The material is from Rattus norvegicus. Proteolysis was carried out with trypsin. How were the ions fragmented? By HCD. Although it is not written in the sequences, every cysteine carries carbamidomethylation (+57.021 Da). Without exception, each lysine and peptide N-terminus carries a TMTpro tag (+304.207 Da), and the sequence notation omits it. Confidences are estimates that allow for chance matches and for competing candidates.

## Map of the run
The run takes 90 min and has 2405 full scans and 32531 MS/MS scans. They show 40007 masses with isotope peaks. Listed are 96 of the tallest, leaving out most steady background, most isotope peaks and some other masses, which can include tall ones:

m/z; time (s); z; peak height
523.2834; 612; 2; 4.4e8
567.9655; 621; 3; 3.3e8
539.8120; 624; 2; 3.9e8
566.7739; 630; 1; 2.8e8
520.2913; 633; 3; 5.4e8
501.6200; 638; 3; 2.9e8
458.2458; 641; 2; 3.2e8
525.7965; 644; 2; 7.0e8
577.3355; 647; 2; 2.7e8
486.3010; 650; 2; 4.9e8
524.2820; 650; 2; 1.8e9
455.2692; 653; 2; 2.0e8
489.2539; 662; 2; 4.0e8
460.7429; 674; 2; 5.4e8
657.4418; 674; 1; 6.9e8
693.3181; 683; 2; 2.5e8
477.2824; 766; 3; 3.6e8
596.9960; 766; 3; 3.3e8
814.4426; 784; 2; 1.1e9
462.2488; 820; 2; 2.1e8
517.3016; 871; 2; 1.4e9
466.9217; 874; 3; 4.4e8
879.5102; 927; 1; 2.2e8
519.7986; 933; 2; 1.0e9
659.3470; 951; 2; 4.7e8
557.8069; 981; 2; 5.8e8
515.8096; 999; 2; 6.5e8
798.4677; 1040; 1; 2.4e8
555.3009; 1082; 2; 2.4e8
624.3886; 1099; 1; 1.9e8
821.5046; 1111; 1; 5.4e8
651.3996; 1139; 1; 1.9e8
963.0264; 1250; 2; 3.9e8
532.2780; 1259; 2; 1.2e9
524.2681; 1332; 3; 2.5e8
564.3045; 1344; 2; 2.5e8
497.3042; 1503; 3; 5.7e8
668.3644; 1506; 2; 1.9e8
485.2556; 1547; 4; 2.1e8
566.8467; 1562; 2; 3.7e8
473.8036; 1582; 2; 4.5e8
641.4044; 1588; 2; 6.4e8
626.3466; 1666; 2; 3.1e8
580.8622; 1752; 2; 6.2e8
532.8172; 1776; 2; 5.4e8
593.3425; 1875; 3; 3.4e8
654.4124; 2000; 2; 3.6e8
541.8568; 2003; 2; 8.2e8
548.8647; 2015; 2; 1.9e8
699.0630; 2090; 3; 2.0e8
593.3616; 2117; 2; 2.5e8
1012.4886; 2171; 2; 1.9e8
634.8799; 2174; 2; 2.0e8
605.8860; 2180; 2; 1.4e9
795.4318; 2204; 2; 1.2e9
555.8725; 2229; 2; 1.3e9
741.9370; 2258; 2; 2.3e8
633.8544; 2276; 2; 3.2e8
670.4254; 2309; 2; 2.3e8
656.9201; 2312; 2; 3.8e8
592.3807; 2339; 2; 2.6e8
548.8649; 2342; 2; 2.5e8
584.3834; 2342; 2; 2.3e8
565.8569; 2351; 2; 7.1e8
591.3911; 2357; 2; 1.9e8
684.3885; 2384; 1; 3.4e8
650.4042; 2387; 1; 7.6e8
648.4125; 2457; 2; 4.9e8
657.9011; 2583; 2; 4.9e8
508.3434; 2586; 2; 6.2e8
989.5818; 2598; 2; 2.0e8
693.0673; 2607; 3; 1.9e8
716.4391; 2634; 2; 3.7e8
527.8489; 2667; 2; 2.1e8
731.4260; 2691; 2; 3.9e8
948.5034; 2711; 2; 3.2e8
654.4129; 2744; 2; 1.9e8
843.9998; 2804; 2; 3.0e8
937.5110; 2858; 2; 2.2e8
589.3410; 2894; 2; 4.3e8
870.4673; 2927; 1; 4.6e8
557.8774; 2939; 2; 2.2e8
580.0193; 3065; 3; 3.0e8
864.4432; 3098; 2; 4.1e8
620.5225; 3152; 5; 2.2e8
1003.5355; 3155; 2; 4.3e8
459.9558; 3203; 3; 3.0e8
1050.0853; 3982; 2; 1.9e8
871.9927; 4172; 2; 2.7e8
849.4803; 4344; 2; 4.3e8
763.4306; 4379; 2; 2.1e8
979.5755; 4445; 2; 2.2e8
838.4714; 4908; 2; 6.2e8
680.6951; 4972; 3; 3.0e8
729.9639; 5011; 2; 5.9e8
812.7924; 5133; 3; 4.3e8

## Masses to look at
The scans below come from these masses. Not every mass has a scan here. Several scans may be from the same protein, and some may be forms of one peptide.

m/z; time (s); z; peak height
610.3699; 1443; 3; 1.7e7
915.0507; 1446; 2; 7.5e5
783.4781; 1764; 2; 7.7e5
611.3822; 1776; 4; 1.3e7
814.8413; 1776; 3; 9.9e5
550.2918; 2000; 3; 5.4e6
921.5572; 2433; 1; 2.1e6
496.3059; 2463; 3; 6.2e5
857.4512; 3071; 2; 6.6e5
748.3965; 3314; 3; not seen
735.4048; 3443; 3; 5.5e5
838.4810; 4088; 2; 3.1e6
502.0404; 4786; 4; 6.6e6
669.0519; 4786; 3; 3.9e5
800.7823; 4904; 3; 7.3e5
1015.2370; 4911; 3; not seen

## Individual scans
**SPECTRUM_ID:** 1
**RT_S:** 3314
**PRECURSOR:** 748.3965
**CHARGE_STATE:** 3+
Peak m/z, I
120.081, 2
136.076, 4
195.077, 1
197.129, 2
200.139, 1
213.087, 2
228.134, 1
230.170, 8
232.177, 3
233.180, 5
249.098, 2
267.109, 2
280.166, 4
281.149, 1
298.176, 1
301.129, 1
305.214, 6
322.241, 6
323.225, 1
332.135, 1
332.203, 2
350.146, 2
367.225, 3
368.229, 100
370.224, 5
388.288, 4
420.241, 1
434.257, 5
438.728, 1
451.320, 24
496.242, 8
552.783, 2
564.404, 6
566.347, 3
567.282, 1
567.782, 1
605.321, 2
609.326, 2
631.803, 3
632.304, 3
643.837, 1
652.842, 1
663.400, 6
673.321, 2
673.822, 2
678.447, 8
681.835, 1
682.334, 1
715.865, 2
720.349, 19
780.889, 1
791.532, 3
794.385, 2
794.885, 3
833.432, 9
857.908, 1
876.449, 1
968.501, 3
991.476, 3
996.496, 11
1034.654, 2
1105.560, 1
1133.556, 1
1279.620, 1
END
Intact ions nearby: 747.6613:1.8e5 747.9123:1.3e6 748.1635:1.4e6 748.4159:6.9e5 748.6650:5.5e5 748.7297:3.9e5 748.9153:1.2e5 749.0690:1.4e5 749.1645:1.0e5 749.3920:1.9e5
Fragment matches: {"120.081": "F immonium", "305.214": "cleaved tag", "332.203": "y3 2+", "420.241": "b1", "438.728": "b5 2+", "451.320": "y1", "496.242": "b6 2+", "552.783": "b7 2+", "566.347": "y2", "609.326": "b8 2+", "643.837": "b9-H2O 2+", "652.842": "b9 2+", "663.400": "y3", "876.449": "b5", "991.476": "b6"}
ID: DRANDDLLSEFPDK - 99%

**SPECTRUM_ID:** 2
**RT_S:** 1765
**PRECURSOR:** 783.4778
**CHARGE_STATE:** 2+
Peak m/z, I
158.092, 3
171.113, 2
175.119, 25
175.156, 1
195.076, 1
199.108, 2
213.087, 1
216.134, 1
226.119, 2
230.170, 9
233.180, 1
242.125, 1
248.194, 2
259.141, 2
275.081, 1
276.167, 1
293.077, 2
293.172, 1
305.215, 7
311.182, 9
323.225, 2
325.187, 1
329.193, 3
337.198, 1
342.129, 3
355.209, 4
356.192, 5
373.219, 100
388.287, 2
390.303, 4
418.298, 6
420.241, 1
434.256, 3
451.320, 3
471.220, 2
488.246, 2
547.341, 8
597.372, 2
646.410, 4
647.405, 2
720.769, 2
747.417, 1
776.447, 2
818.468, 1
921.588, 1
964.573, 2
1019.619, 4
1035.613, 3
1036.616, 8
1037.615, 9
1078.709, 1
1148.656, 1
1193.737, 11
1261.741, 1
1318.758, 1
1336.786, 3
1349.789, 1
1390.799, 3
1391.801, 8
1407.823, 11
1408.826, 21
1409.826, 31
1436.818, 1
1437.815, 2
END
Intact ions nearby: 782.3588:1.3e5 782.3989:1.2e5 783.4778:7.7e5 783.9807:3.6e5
Fragment matches: {"158.092": "y1-NH3", "171.113": "PT-CO internal", "175.119": "y1", "199.108": "PT internal", "213.087": "DP internal", "259.141": "y2-NH3", "276.167": "y2", "305.215": "cleaved tag", "355.209": "y3-H2O", "356.192": "y3-NH3", "373.219": "y3", "390.303": "a1", "418.298": "b1", "471.220": "y4-NH3", "488.246": "y4", "547.341": "b2", "597.372": "b5 2+", "646.410": "b3", "647.405": "VKD internal", "776.447": "EVKD internal", "1019.619": "y6", "1078.709": "b4", "1148.656": "y7", "1193.737": "b5"}
ID: LEVKDPTR - 99%

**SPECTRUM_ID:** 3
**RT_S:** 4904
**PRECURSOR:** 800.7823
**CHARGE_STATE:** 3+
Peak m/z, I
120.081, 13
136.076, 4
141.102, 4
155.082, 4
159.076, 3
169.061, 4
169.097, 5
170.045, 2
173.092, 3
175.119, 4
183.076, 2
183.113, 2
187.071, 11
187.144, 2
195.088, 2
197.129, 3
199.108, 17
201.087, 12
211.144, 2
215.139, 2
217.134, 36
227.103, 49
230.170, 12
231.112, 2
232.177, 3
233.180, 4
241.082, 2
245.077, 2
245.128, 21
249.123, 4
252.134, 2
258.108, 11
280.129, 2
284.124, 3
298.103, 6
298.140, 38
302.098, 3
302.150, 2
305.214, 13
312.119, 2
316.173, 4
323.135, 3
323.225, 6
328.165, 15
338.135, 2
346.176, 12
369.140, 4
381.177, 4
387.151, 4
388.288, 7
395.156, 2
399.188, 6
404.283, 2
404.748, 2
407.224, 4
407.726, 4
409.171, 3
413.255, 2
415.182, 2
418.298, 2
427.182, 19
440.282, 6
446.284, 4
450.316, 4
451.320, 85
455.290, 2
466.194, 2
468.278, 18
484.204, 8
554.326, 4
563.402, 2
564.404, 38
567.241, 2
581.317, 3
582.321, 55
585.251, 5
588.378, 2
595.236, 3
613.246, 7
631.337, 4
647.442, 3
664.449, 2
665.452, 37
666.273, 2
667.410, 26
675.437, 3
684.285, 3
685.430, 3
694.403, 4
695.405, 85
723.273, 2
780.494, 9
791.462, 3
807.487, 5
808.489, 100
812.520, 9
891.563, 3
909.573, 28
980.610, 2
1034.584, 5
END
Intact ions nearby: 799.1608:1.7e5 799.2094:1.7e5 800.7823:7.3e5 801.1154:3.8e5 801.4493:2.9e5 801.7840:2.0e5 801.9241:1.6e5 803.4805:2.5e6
Fragment matches: {"120.081": "F immonium", "136.076": "Y immonium", "141.102": "AP-CO internal", "159.076": "EG-CO internal", "169.061": "EG-H2O internal", "169.097": "AP internal", "173.092": "EA-CO internal", "183.076": "EA-H2O internal", "187.071": "EG internal", "187.144": "TL-CO internal", "197.129": "TL-H2O internal", "199.108": "PE-CO internal", "201.087": "EA internal", "211.144": "LP internal", "215.139": "TL internal", "217.134": "PF-CO internal", "227.103": "PE internal", "231.112": "FT-H2O internal", "245.128": "PF internal", "249.123": "FT internal", "258.108": "AEG internal", "280.129": "PEA-H2O internal", "298.140": "PEA internal", "305.214": "cleaved tag", "328.165": "PFT-H2O internal", "346.176": "PFT internal", "387.151": "EAEG internal", "427.182": "PEAE internal", "440.282": "a1", "446.284": "y5-H2O 2+", "451.320": "y1", "455.290": "y5 2+", "468.278": "b1", "484.204": "PEAEG internal", "554.326": "a2", "564.404": "y2", "582.321": "b2", "613.246": "PEAEGE internal", "647.442": "y3-H2O", "665.452": "y3", "667.410": "a3", "695.405": "b3", "780.494": "a4", "791.462": "b4-NH3", "808.489": "b4", "812.520": "y4", "891.563": "y5-H2O", "909.573": "y5", "980.610": "y6", "1034.584": "b6"}
ID: YNILPEAEGEAPFTLK - 99%

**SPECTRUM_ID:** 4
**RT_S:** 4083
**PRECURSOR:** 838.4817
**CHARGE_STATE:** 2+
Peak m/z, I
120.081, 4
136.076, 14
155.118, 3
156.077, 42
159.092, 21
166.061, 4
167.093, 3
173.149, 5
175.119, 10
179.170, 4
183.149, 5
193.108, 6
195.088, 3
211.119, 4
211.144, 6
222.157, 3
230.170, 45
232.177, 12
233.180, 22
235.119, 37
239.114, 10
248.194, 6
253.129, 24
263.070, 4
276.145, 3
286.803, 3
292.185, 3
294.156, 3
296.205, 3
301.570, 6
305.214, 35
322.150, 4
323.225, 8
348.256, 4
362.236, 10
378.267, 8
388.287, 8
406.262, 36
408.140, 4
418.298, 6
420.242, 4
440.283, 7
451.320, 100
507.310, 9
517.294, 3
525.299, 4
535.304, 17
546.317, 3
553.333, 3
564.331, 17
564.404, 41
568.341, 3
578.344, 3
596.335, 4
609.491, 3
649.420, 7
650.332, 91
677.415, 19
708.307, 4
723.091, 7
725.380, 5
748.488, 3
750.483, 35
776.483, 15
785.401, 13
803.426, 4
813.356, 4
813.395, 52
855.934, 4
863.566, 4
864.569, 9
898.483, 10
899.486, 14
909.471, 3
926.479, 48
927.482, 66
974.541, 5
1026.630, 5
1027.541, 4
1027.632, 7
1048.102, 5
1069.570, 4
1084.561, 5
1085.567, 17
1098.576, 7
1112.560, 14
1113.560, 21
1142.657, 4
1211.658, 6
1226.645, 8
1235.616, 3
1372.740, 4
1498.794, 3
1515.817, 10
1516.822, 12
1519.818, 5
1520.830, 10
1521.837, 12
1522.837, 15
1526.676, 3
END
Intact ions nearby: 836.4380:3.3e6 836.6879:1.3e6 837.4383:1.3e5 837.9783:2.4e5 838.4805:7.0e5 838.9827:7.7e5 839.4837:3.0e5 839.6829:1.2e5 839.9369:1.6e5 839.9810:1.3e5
Fragment matches: {"136.076": "Y immonium", "159.092": "W immonium", "305.214": "cleaved tag", "378.267": "a1", "406.262": "b1", "408.140": "EDY internal", "451.320": "y1", "507.310": "a2", "517.294": "b2-H2O", "535.304": "b2", "564.404": "y2", "650.332": "b3", "750.483": "y3", "785.401": "a4", "813.395": "b4", "863.566": "y4", "898.483": "a5", "926.479": "b5", "1026.630": "y5", "1084.561": "a6", "1112.560": "b6"}
ID: TEDYLWLK - 99%

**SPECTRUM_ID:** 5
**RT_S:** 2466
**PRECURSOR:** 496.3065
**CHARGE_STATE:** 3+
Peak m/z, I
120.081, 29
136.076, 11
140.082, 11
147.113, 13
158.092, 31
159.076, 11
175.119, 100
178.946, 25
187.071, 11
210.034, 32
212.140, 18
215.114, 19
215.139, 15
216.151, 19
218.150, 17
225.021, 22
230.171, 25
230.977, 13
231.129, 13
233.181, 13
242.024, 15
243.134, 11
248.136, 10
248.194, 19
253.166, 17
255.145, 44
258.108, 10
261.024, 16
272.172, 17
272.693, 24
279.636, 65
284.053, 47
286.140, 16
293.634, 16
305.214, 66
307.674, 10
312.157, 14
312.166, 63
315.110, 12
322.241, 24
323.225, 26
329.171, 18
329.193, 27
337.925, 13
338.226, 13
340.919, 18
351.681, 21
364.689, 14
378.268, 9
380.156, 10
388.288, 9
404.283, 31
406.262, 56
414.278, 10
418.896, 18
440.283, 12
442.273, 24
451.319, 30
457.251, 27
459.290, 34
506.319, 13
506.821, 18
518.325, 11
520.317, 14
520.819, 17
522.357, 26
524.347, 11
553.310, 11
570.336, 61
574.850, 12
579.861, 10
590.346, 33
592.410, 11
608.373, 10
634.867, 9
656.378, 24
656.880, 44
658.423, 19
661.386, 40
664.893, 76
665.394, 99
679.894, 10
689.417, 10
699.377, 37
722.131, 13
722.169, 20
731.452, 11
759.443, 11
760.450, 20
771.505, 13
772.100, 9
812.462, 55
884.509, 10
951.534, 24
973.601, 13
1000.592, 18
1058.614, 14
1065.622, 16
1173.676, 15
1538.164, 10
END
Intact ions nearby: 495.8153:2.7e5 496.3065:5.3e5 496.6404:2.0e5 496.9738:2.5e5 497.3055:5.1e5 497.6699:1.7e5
Fragment matches: {"158.092": "y1-NH3", "175.119": "y1", "255.145": "y2-NH3", "272.172": "y2", "305.214": "cleaved tag", "312.166": "y3-NH3", "329.193": "y3", "338.226": "b3 2+", "378.268": "a1", "406.262": "b1", "457.251": "y4", "459.290": "b5 2+", "553.310": "y5-NH3", "570.336": "y5", "579.861": "b7 2+", "608.373": "b8 2+", "658.423": "b3-NH3", "699.377": "y6", "771.505": "b4-NH3", "812.462": "y7", "951.534": "y8-NH3"}
ID: TIRLELQGPR - 99%

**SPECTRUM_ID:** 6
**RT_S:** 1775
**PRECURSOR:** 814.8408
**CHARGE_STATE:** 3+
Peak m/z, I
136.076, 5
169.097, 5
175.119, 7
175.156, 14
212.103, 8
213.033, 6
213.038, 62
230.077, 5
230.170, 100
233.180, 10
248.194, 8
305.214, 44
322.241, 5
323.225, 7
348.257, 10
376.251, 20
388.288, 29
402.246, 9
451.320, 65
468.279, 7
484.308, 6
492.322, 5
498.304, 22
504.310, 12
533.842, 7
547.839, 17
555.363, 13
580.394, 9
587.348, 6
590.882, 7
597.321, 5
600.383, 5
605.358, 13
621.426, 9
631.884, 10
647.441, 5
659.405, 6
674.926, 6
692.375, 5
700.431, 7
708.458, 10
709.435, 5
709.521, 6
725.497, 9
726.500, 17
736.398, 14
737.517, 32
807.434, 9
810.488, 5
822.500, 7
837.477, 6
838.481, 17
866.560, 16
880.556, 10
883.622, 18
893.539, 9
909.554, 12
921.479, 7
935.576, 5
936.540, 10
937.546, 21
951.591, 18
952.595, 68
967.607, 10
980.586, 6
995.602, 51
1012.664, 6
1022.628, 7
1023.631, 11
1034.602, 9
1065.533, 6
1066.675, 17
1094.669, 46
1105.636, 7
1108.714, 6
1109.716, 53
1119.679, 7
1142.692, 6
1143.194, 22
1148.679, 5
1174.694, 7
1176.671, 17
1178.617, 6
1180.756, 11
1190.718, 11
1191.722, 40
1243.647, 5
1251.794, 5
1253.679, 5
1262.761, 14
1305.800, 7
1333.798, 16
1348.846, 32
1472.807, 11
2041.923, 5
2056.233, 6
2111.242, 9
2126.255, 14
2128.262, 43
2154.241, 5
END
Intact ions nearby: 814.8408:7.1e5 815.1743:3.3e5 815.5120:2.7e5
Fragment matches: {"305.214": "cleaved tag", "451.320": "y1", "498.304": "b3 2+", "547.839": "b4 2+", "555.363": "y4 2+", "590.882": "y5 2+", "631.884": "b6 2+", "659.405": "PEK internal", "674.926": "y7 2+", "709.521": "a1", "737.517": "b1", "866.560": "b2", "883.622": "y2", "967.607": "a3", "995.602": "b3", "1012.664": "y3", "1066.675": "a4", "1094.669": "b4", "1109.716": "y4", "1174.694": "b5-NH3", "1180.756": "y5", "1191.722": "b5", "1251.794": "y6", "1262.761": "b6", "1305.800": "a7", "1333.798": "b7", "1348.846": "y7"}
ID: KEEVPAAPEKK - 99%

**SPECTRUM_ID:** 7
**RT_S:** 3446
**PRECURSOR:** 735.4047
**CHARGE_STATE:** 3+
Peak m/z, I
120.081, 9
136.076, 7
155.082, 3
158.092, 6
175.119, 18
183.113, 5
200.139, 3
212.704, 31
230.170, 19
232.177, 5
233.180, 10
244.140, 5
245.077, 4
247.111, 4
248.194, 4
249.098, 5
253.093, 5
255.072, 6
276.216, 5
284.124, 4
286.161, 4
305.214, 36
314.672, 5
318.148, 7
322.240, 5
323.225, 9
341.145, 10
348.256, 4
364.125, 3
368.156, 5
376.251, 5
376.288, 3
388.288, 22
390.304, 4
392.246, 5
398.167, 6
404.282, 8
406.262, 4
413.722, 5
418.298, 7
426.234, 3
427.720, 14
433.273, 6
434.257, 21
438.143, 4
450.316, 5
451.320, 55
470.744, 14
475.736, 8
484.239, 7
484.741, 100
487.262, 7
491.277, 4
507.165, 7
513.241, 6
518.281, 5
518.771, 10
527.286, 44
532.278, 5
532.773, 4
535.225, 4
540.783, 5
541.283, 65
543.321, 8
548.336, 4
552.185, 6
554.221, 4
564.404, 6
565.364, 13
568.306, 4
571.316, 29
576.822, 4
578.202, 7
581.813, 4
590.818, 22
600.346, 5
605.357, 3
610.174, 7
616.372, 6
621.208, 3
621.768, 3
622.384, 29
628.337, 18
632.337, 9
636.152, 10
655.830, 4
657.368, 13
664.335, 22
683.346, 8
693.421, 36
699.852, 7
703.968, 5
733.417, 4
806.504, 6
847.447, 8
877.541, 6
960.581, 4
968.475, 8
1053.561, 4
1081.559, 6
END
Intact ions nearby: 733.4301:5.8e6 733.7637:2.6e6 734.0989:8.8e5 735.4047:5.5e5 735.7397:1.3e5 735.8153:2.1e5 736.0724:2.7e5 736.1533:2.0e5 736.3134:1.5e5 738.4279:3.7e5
Fragment matches: {"155.082": "GP internal", "247.111": "VM(ox) internal", "284.124": "GPE internal", "286.161": "b2 2+", "305.214": "cleaved tag", "314.672": "b3 2+", "318.148": "VM(ox)A internal", "341.145": "PEN internal", "398.167": "GPEN internal", "406.262": "a1", "427.720": "b5 2+", "434.257": "b1", "451.320": "y1", "475.736": "b6-H2O 2+", "484.741": "b6 2+", "532.278": "b7-H2O 2+", "532.773": "b7-NH3 2+", "541.283": "b7 2+", "543.321": "a2", "548.336": "y2-NH3", "565.364": "y2", "571.316": "b2", "581.813": "b8-H2O 2+", "590.818": "b8 2+", "600.346": "a3", "605.357": "y3-NH3", "622.384": "y3", "628.337": "b3", "664.335": "b9 2+", "693.421": "y4", "699.852": "b10 2+", "806.504": "y5", "877.541": "y6", "960.581": "y7-CH4SO", "968.475": "b6", "1053.561": "a7", "1081.559": "b7"}
ID: EHGPENIVM(ox)AIAGNK - 99%

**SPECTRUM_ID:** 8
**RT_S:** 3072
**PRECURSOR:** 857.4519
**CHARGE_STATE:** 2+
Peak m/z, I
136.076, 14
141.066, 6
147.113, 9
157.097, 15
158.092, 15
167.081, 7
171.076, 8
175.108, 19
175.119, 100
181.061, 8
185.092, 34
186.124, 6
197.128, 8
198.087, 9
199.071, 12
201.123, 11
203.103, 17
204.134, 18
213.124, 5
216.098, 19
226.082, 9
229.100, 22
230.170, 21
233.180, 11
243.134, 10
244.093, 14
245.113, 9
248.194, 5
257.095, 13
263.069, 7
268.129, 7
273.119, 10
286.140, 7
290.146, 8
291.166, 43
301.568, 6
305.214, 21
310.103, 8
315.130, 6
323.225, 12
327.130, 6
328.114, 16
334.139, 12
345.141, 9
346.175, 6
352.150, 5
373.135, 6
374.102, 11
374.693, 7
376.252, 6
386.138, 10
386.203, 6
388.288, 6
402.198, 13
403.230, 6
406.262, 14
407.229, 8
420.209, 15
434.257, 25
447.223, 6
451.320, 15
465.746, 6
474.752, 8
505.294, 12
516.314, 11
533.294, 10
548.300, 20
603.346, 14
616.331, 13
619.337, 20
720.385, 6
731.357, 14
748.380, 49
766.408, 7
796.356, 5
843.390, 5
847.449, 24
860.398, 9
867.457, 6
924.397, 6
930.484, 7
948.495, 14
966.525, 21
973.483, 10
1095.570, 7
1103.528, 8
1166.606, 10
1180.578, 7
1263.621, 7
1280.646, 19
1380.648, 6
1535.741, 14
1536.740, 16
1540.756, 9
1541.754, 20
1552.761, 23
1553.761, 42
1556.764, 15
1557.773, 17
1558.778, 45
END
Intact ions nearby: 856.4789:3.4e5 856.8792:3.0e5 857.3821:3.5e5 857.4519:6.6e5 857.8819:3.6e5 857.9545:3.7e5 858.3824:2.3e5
Fragment matches: {"136.076": "Y immonium", "158.092": "y1-NH3", "175.119": "y1", "273.119": "y2-NH3", "290.146": "y2", "305.214": "cleaved tag", "315.130": "NAE internal", "334.139": "TYS-H2O internal", "352.150": "TYS internal", "386.203": "y3-NH3", "403.230": "y3", "406.262": "a1", "434.257": "b1", "516.314": "y4", "548.300": "b2", "603.346": "y5", "619.337": "b3", "720.385": "a4", "731.357": "b4-NH3", "748.380": "b4", "766.408": "y6", "847.449": "b5", "867.457": "y7", "930.484": "b6-H2O", "948.495": "b6", "966.525": "y8", "1095.570": "y9", "1166.606": "y10", "1180.578": "b8-H2O", "1263.621": "y11-NH3", "1280.646": "y11"}
ID: ENAEVTYSLLDR - 99%

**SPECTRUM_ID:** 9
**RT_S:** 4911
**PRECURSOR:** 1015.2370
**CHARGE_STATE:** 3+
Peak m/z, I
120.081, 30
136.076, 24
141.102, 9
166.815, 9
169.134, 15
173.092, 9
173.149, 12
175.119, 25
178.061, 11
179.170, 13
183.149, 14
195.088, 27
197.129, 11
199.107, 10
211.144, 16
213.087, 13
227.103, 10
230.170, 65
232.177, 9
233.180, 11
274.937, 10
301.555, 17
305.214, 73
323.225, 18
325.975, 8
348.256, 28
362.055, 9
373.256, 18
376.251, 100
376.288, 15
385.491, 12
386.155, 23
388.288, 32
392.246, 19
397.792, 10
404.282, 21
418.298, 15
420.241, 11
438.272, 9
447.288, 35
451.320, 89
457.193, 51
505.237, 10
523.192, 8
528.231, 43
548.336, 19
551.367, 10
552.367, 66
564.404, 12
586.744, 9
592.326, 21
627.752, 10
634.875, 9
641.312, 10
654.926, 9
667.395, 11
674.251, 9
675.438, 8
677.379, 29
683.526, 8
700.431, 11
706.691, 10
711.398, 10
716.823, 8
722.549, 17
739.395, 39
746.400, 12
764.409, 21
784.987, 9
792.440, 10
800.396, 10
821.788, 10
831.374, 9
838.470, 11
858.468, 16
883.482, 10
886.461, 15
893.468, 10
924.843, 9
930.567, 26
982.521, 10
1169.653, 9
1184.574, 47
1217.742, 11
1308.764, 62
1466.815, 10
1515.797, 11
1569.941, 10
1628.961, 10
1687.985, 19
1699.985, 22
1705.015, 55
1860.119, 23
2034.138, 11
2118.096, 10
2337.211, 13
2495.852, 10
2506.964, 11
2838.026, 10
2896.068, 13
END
Fragment matches: {"120.081": "F immonium", "136.076": "Y immonium", "305.214": "cleaved tag", "348.256": "a1", "376.251": "b1", "438.272": "PVAVA internal", "447.288": "b2", "451.320": "y1", "548.336": "b3", "552.367": "y2", "667.395": "y3", "677.379": "b4", "746.400": "b5-H2O", "764.409": "b5", "893.468": "b6-H2O", "930.567": "y14 2+", "982.521": "b7", "1184.574": "b9", "1217.742": "y9", "1860.119": "y14"}
ID: AATESFASDPILYRPVAVALDTK - 99%

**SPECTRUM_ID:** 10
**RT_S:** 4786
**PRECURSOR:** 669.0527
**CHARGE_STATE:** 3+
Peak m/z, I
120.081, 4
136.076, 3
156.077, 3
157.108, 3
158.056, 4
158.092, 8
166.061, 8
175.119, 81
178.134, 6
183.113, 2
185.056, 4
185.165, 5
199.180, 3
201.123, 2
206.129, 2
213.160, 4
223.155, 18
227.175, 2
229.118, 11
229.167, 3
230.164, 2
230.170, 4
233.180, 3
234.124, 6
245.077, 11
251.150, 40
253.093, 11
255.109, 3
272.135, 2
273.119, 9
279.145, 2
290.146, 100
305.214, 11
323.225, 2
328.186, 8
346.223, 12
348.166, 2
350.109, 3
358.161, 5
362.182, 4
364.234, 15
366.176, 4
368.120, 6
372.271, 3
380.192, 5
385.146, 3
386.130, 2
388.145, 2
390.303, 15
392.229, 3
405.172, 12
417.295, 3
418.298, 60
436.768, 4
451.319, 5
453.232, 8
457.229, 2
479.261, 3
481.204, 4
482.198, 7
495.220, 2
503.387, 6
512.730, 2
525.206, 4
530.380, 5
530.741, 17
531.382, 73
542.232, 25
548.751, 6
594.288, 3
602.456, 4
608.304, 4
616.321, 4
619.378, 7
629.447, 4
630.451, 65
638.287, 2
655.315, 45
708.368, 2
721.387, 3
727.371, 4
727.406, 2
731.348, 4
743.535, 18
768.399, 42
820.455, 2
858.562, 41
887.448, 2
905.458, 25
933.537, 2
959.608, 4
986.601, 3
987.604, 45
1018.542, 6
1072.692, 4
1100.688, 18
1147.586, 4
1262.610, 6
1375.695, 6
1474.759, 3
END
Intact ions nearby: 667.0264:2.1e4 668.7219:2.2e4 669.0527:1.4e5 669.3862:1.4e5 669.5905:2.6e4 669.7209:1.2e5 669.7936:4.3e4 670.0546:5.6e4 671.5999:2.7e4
Fragment matches: {"157.108": "y1-H2O", "158.092": "y1-NH3", "175.119": "y1", "185.165": "IV-CO internal", "199.180": "LL-CO internal", "201.123": "LD-CO internal", "213.160": "IV internal", "223.155": "IH-CO internal", "227.175": "LL internal", "229.118": "LD internal", "245.077": "DE internal", "251.150": "IH internal", "253.093": "HD internal", "272.135": "y2-H2O", "273.119": "y2-NH3", "290.146": "y2", "305.214": "cleaved tag", "328.186": "VLD internal", "358.161": "LDE internal", "362.182": "EIH-H2O internal", "364.234": "IHL internal", "366.176": "LHD internal", "368.120": "HDD internal", "380.192": "EIH internal", "388.145": "y3-NH3", "390.303": "a1", "405.172": "y3", "418.298": "b1", "453.232": "y7 2+", "457.229": "VLDE internal", "479.261": "LLHD internal", "481.204": "LHDD internal", "495.220": "DEIH internal", "503.387": "a2", "525.206": "y4-NH3", "531.382": "b2", "542.232": "y4", "602.456": "a3", "619.378": "b8 2+", "630.451": "b3", "638.287": "y5-NH3", "655.315": "y5", "743.535": "b4", "768.399": "y6", "858.562": "b5", "887.448": "y7-H2O", "905.458": "y7", "959.608": "a6", "987.604": "b6", "1018.542": "y8", "1072.692": "a7", "1100.688": "b7", "1147.586": "y9", "1262.610": "y10", "1375.695": "y11", "1474.759": "y12"}
ID: LIVLDEIHLLHDDR - 99%

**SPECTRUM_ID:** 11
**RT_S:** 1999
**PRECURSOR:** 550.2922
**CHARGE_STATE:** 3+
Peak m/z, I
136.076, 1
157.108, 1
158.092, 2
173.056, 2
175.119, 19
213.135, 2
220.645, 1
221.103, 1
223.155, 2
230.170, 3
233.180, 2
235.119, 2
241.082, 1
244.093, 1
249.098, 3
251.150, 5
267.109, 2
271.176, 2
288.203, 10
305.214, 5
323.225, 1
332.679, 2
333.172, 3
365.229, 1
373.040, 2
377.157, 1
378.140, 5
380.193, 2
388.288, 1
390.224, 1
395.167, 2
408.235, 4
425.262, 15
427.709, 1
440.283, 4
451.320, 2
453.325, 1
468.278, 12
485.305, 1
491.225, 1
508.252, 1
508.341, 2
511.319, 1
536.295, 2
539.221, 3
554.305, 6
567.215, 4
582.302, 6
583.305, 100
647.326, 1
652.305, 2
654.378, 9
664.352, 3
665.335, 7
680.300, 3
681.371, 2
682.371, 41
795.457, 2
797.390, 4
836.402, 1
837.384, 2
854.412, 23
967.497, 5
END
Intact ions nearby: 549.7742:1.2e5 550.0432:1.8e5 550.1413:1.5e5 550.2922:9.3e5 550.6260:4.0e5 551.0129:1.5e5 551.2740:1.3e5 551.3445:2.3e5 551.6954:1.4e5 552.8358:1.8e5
Fragment matches: {"136.076": "Y immonium", "157.108": "y1-H2O", "158.092": "y1-NH3", "173.056": "GD internal", "175.119": "y1", "213.135": "y3 2+", "223.155": "HL-CO internal", "244.093": "DQ internal", "249.098": "EH-H2O internal", "251.150": "HL internal", "267.109": "EH internal", "271.176": "y2-NH3", "288.203": "y2", "305.214": "cleaved tag", "332.679": "y5-H2O 2+", "333.172": "y5-NH3 2+", "377.157": "QEH-H2O internal", "380.193": "EHL internal", "395.167": "QEH internal", "408.235": "y3-NH3", "425.262": "y3", "427.709": "y7 2+", "440.283": "a1", "468.278": "b1", "508.252": "QEHL internal", "536.295": "y4-H2O", "554.305": "y4", "583.305": "b2", "654.378": "a3", "665.335": "y5-NH3", "682.371": "b3", "795.457": "b4", "797.390": "y6", "836.402": "y7-H2O", "837.384": "y7-NH3", "854.412": "y7", "967.497": "b6"}
ID: YDVIGDQEHLR - 99%

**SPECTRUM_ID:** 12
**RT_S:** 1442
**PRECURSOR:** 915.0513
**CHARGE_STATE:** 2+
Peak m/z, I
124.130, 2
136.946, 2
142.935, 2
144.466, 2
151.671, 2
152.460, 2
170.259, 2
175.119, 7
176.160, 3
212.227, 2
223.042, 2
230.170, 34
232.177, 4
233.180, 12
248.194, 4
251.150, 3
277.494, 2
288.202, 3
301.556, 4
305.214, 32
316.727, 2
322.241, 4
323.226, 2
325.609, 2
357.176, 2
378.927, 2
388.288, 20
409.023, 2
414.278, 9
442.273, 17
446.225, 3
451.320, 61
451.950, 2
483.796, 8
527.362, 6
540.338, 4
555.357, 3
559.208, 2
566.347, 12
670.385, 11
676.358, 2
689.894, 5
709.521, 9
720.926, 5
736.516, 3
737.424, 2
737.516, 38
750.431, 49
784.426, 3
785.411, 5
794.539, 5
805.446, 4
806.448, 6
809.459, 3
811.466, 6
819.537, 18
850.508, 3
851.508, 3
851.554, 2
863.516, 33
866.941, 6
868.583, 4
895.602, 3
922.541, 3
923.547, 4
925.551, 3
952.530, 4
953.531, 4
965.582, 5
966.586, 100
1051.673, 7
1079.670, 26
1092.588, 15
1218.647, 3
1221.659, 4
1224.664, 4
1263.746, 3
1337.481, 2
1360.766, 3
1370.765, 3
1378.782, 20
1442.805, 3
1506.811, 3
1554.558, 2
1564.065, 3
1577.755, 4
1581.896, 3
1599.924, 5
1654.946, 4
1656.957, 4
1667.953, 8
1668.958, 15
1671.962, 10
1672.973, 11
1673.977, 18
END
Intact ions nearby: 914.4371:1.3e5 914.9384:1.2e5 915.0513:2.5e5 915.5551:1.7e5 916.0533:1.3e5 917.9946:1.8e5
Fragment matches: {"305.214": "cleaved tag", "451.320": "y1", "483.796": "b4 2+", "540.338": "b5 2+", "566.347": "y2", "689.894": "b8 2+", "709.521": "a1", "737.516": "b1", "750.431": "y4", "794.539": "b2", "851.554": "b3", "863.516": "y5", "966.586": "b4", "1051.673": "a5", "1079.670": "b5", "1092.588": "y8", "1263.746": "b7", "1360.766": "b8-H2O", "1378.782": "b8"}
ID: KGGDLPSDK - 99%

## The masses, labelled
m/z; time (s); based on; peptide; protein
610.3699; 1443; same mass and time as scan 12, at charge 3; KGGDLPSDK; Nfasc
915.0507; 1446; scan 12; KGGDLPSDK; Nfasc
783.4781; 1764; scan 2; LEVKDPTR; Nfasc
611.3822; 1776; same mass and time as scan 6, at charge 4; KEEVPAAPEKK; Nefh
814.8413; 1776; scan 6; KEEVPAAPEKK; Nefh
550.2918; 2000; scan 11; YDVIGDQEHLR; Rap1gap
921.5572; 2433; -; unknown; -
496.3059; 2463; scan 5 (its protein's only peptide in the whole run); TIRLELQGPR; Ncl (rests on one peptide)
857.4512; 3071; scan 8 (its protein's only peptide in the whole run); ENAEVTYSLLDR; Pcdhac2 (rests on one peptide)
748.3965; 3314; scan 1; DRANDDLLSEFPDK; Dlg4
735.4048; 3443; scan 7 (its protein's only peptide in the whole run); EHGPENIVM(ox)AIAGNK; Rab31 (rests on one peptide)
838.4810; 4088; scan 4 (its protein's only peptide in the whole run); TEDYLWLK; Nup93 (rests on one peptide)
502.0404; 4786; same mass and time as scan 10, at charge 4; LIVLDEIHLLHDDR; Snrnp200
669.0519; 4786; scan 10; LIVLDEIHLLHDDR; Snrnp200
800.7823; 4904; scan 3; YNILPEAEGEAPFTLK; A1m
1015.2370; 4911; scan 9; AATESFASDPILYRPVAVALDTK; Pkm

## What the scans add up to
- Scans 2 and 12: 2 peptides of Neurofascin (Nfasc, P97685). These scans cover residues 283-291 and 516-523 of its 1240 residues.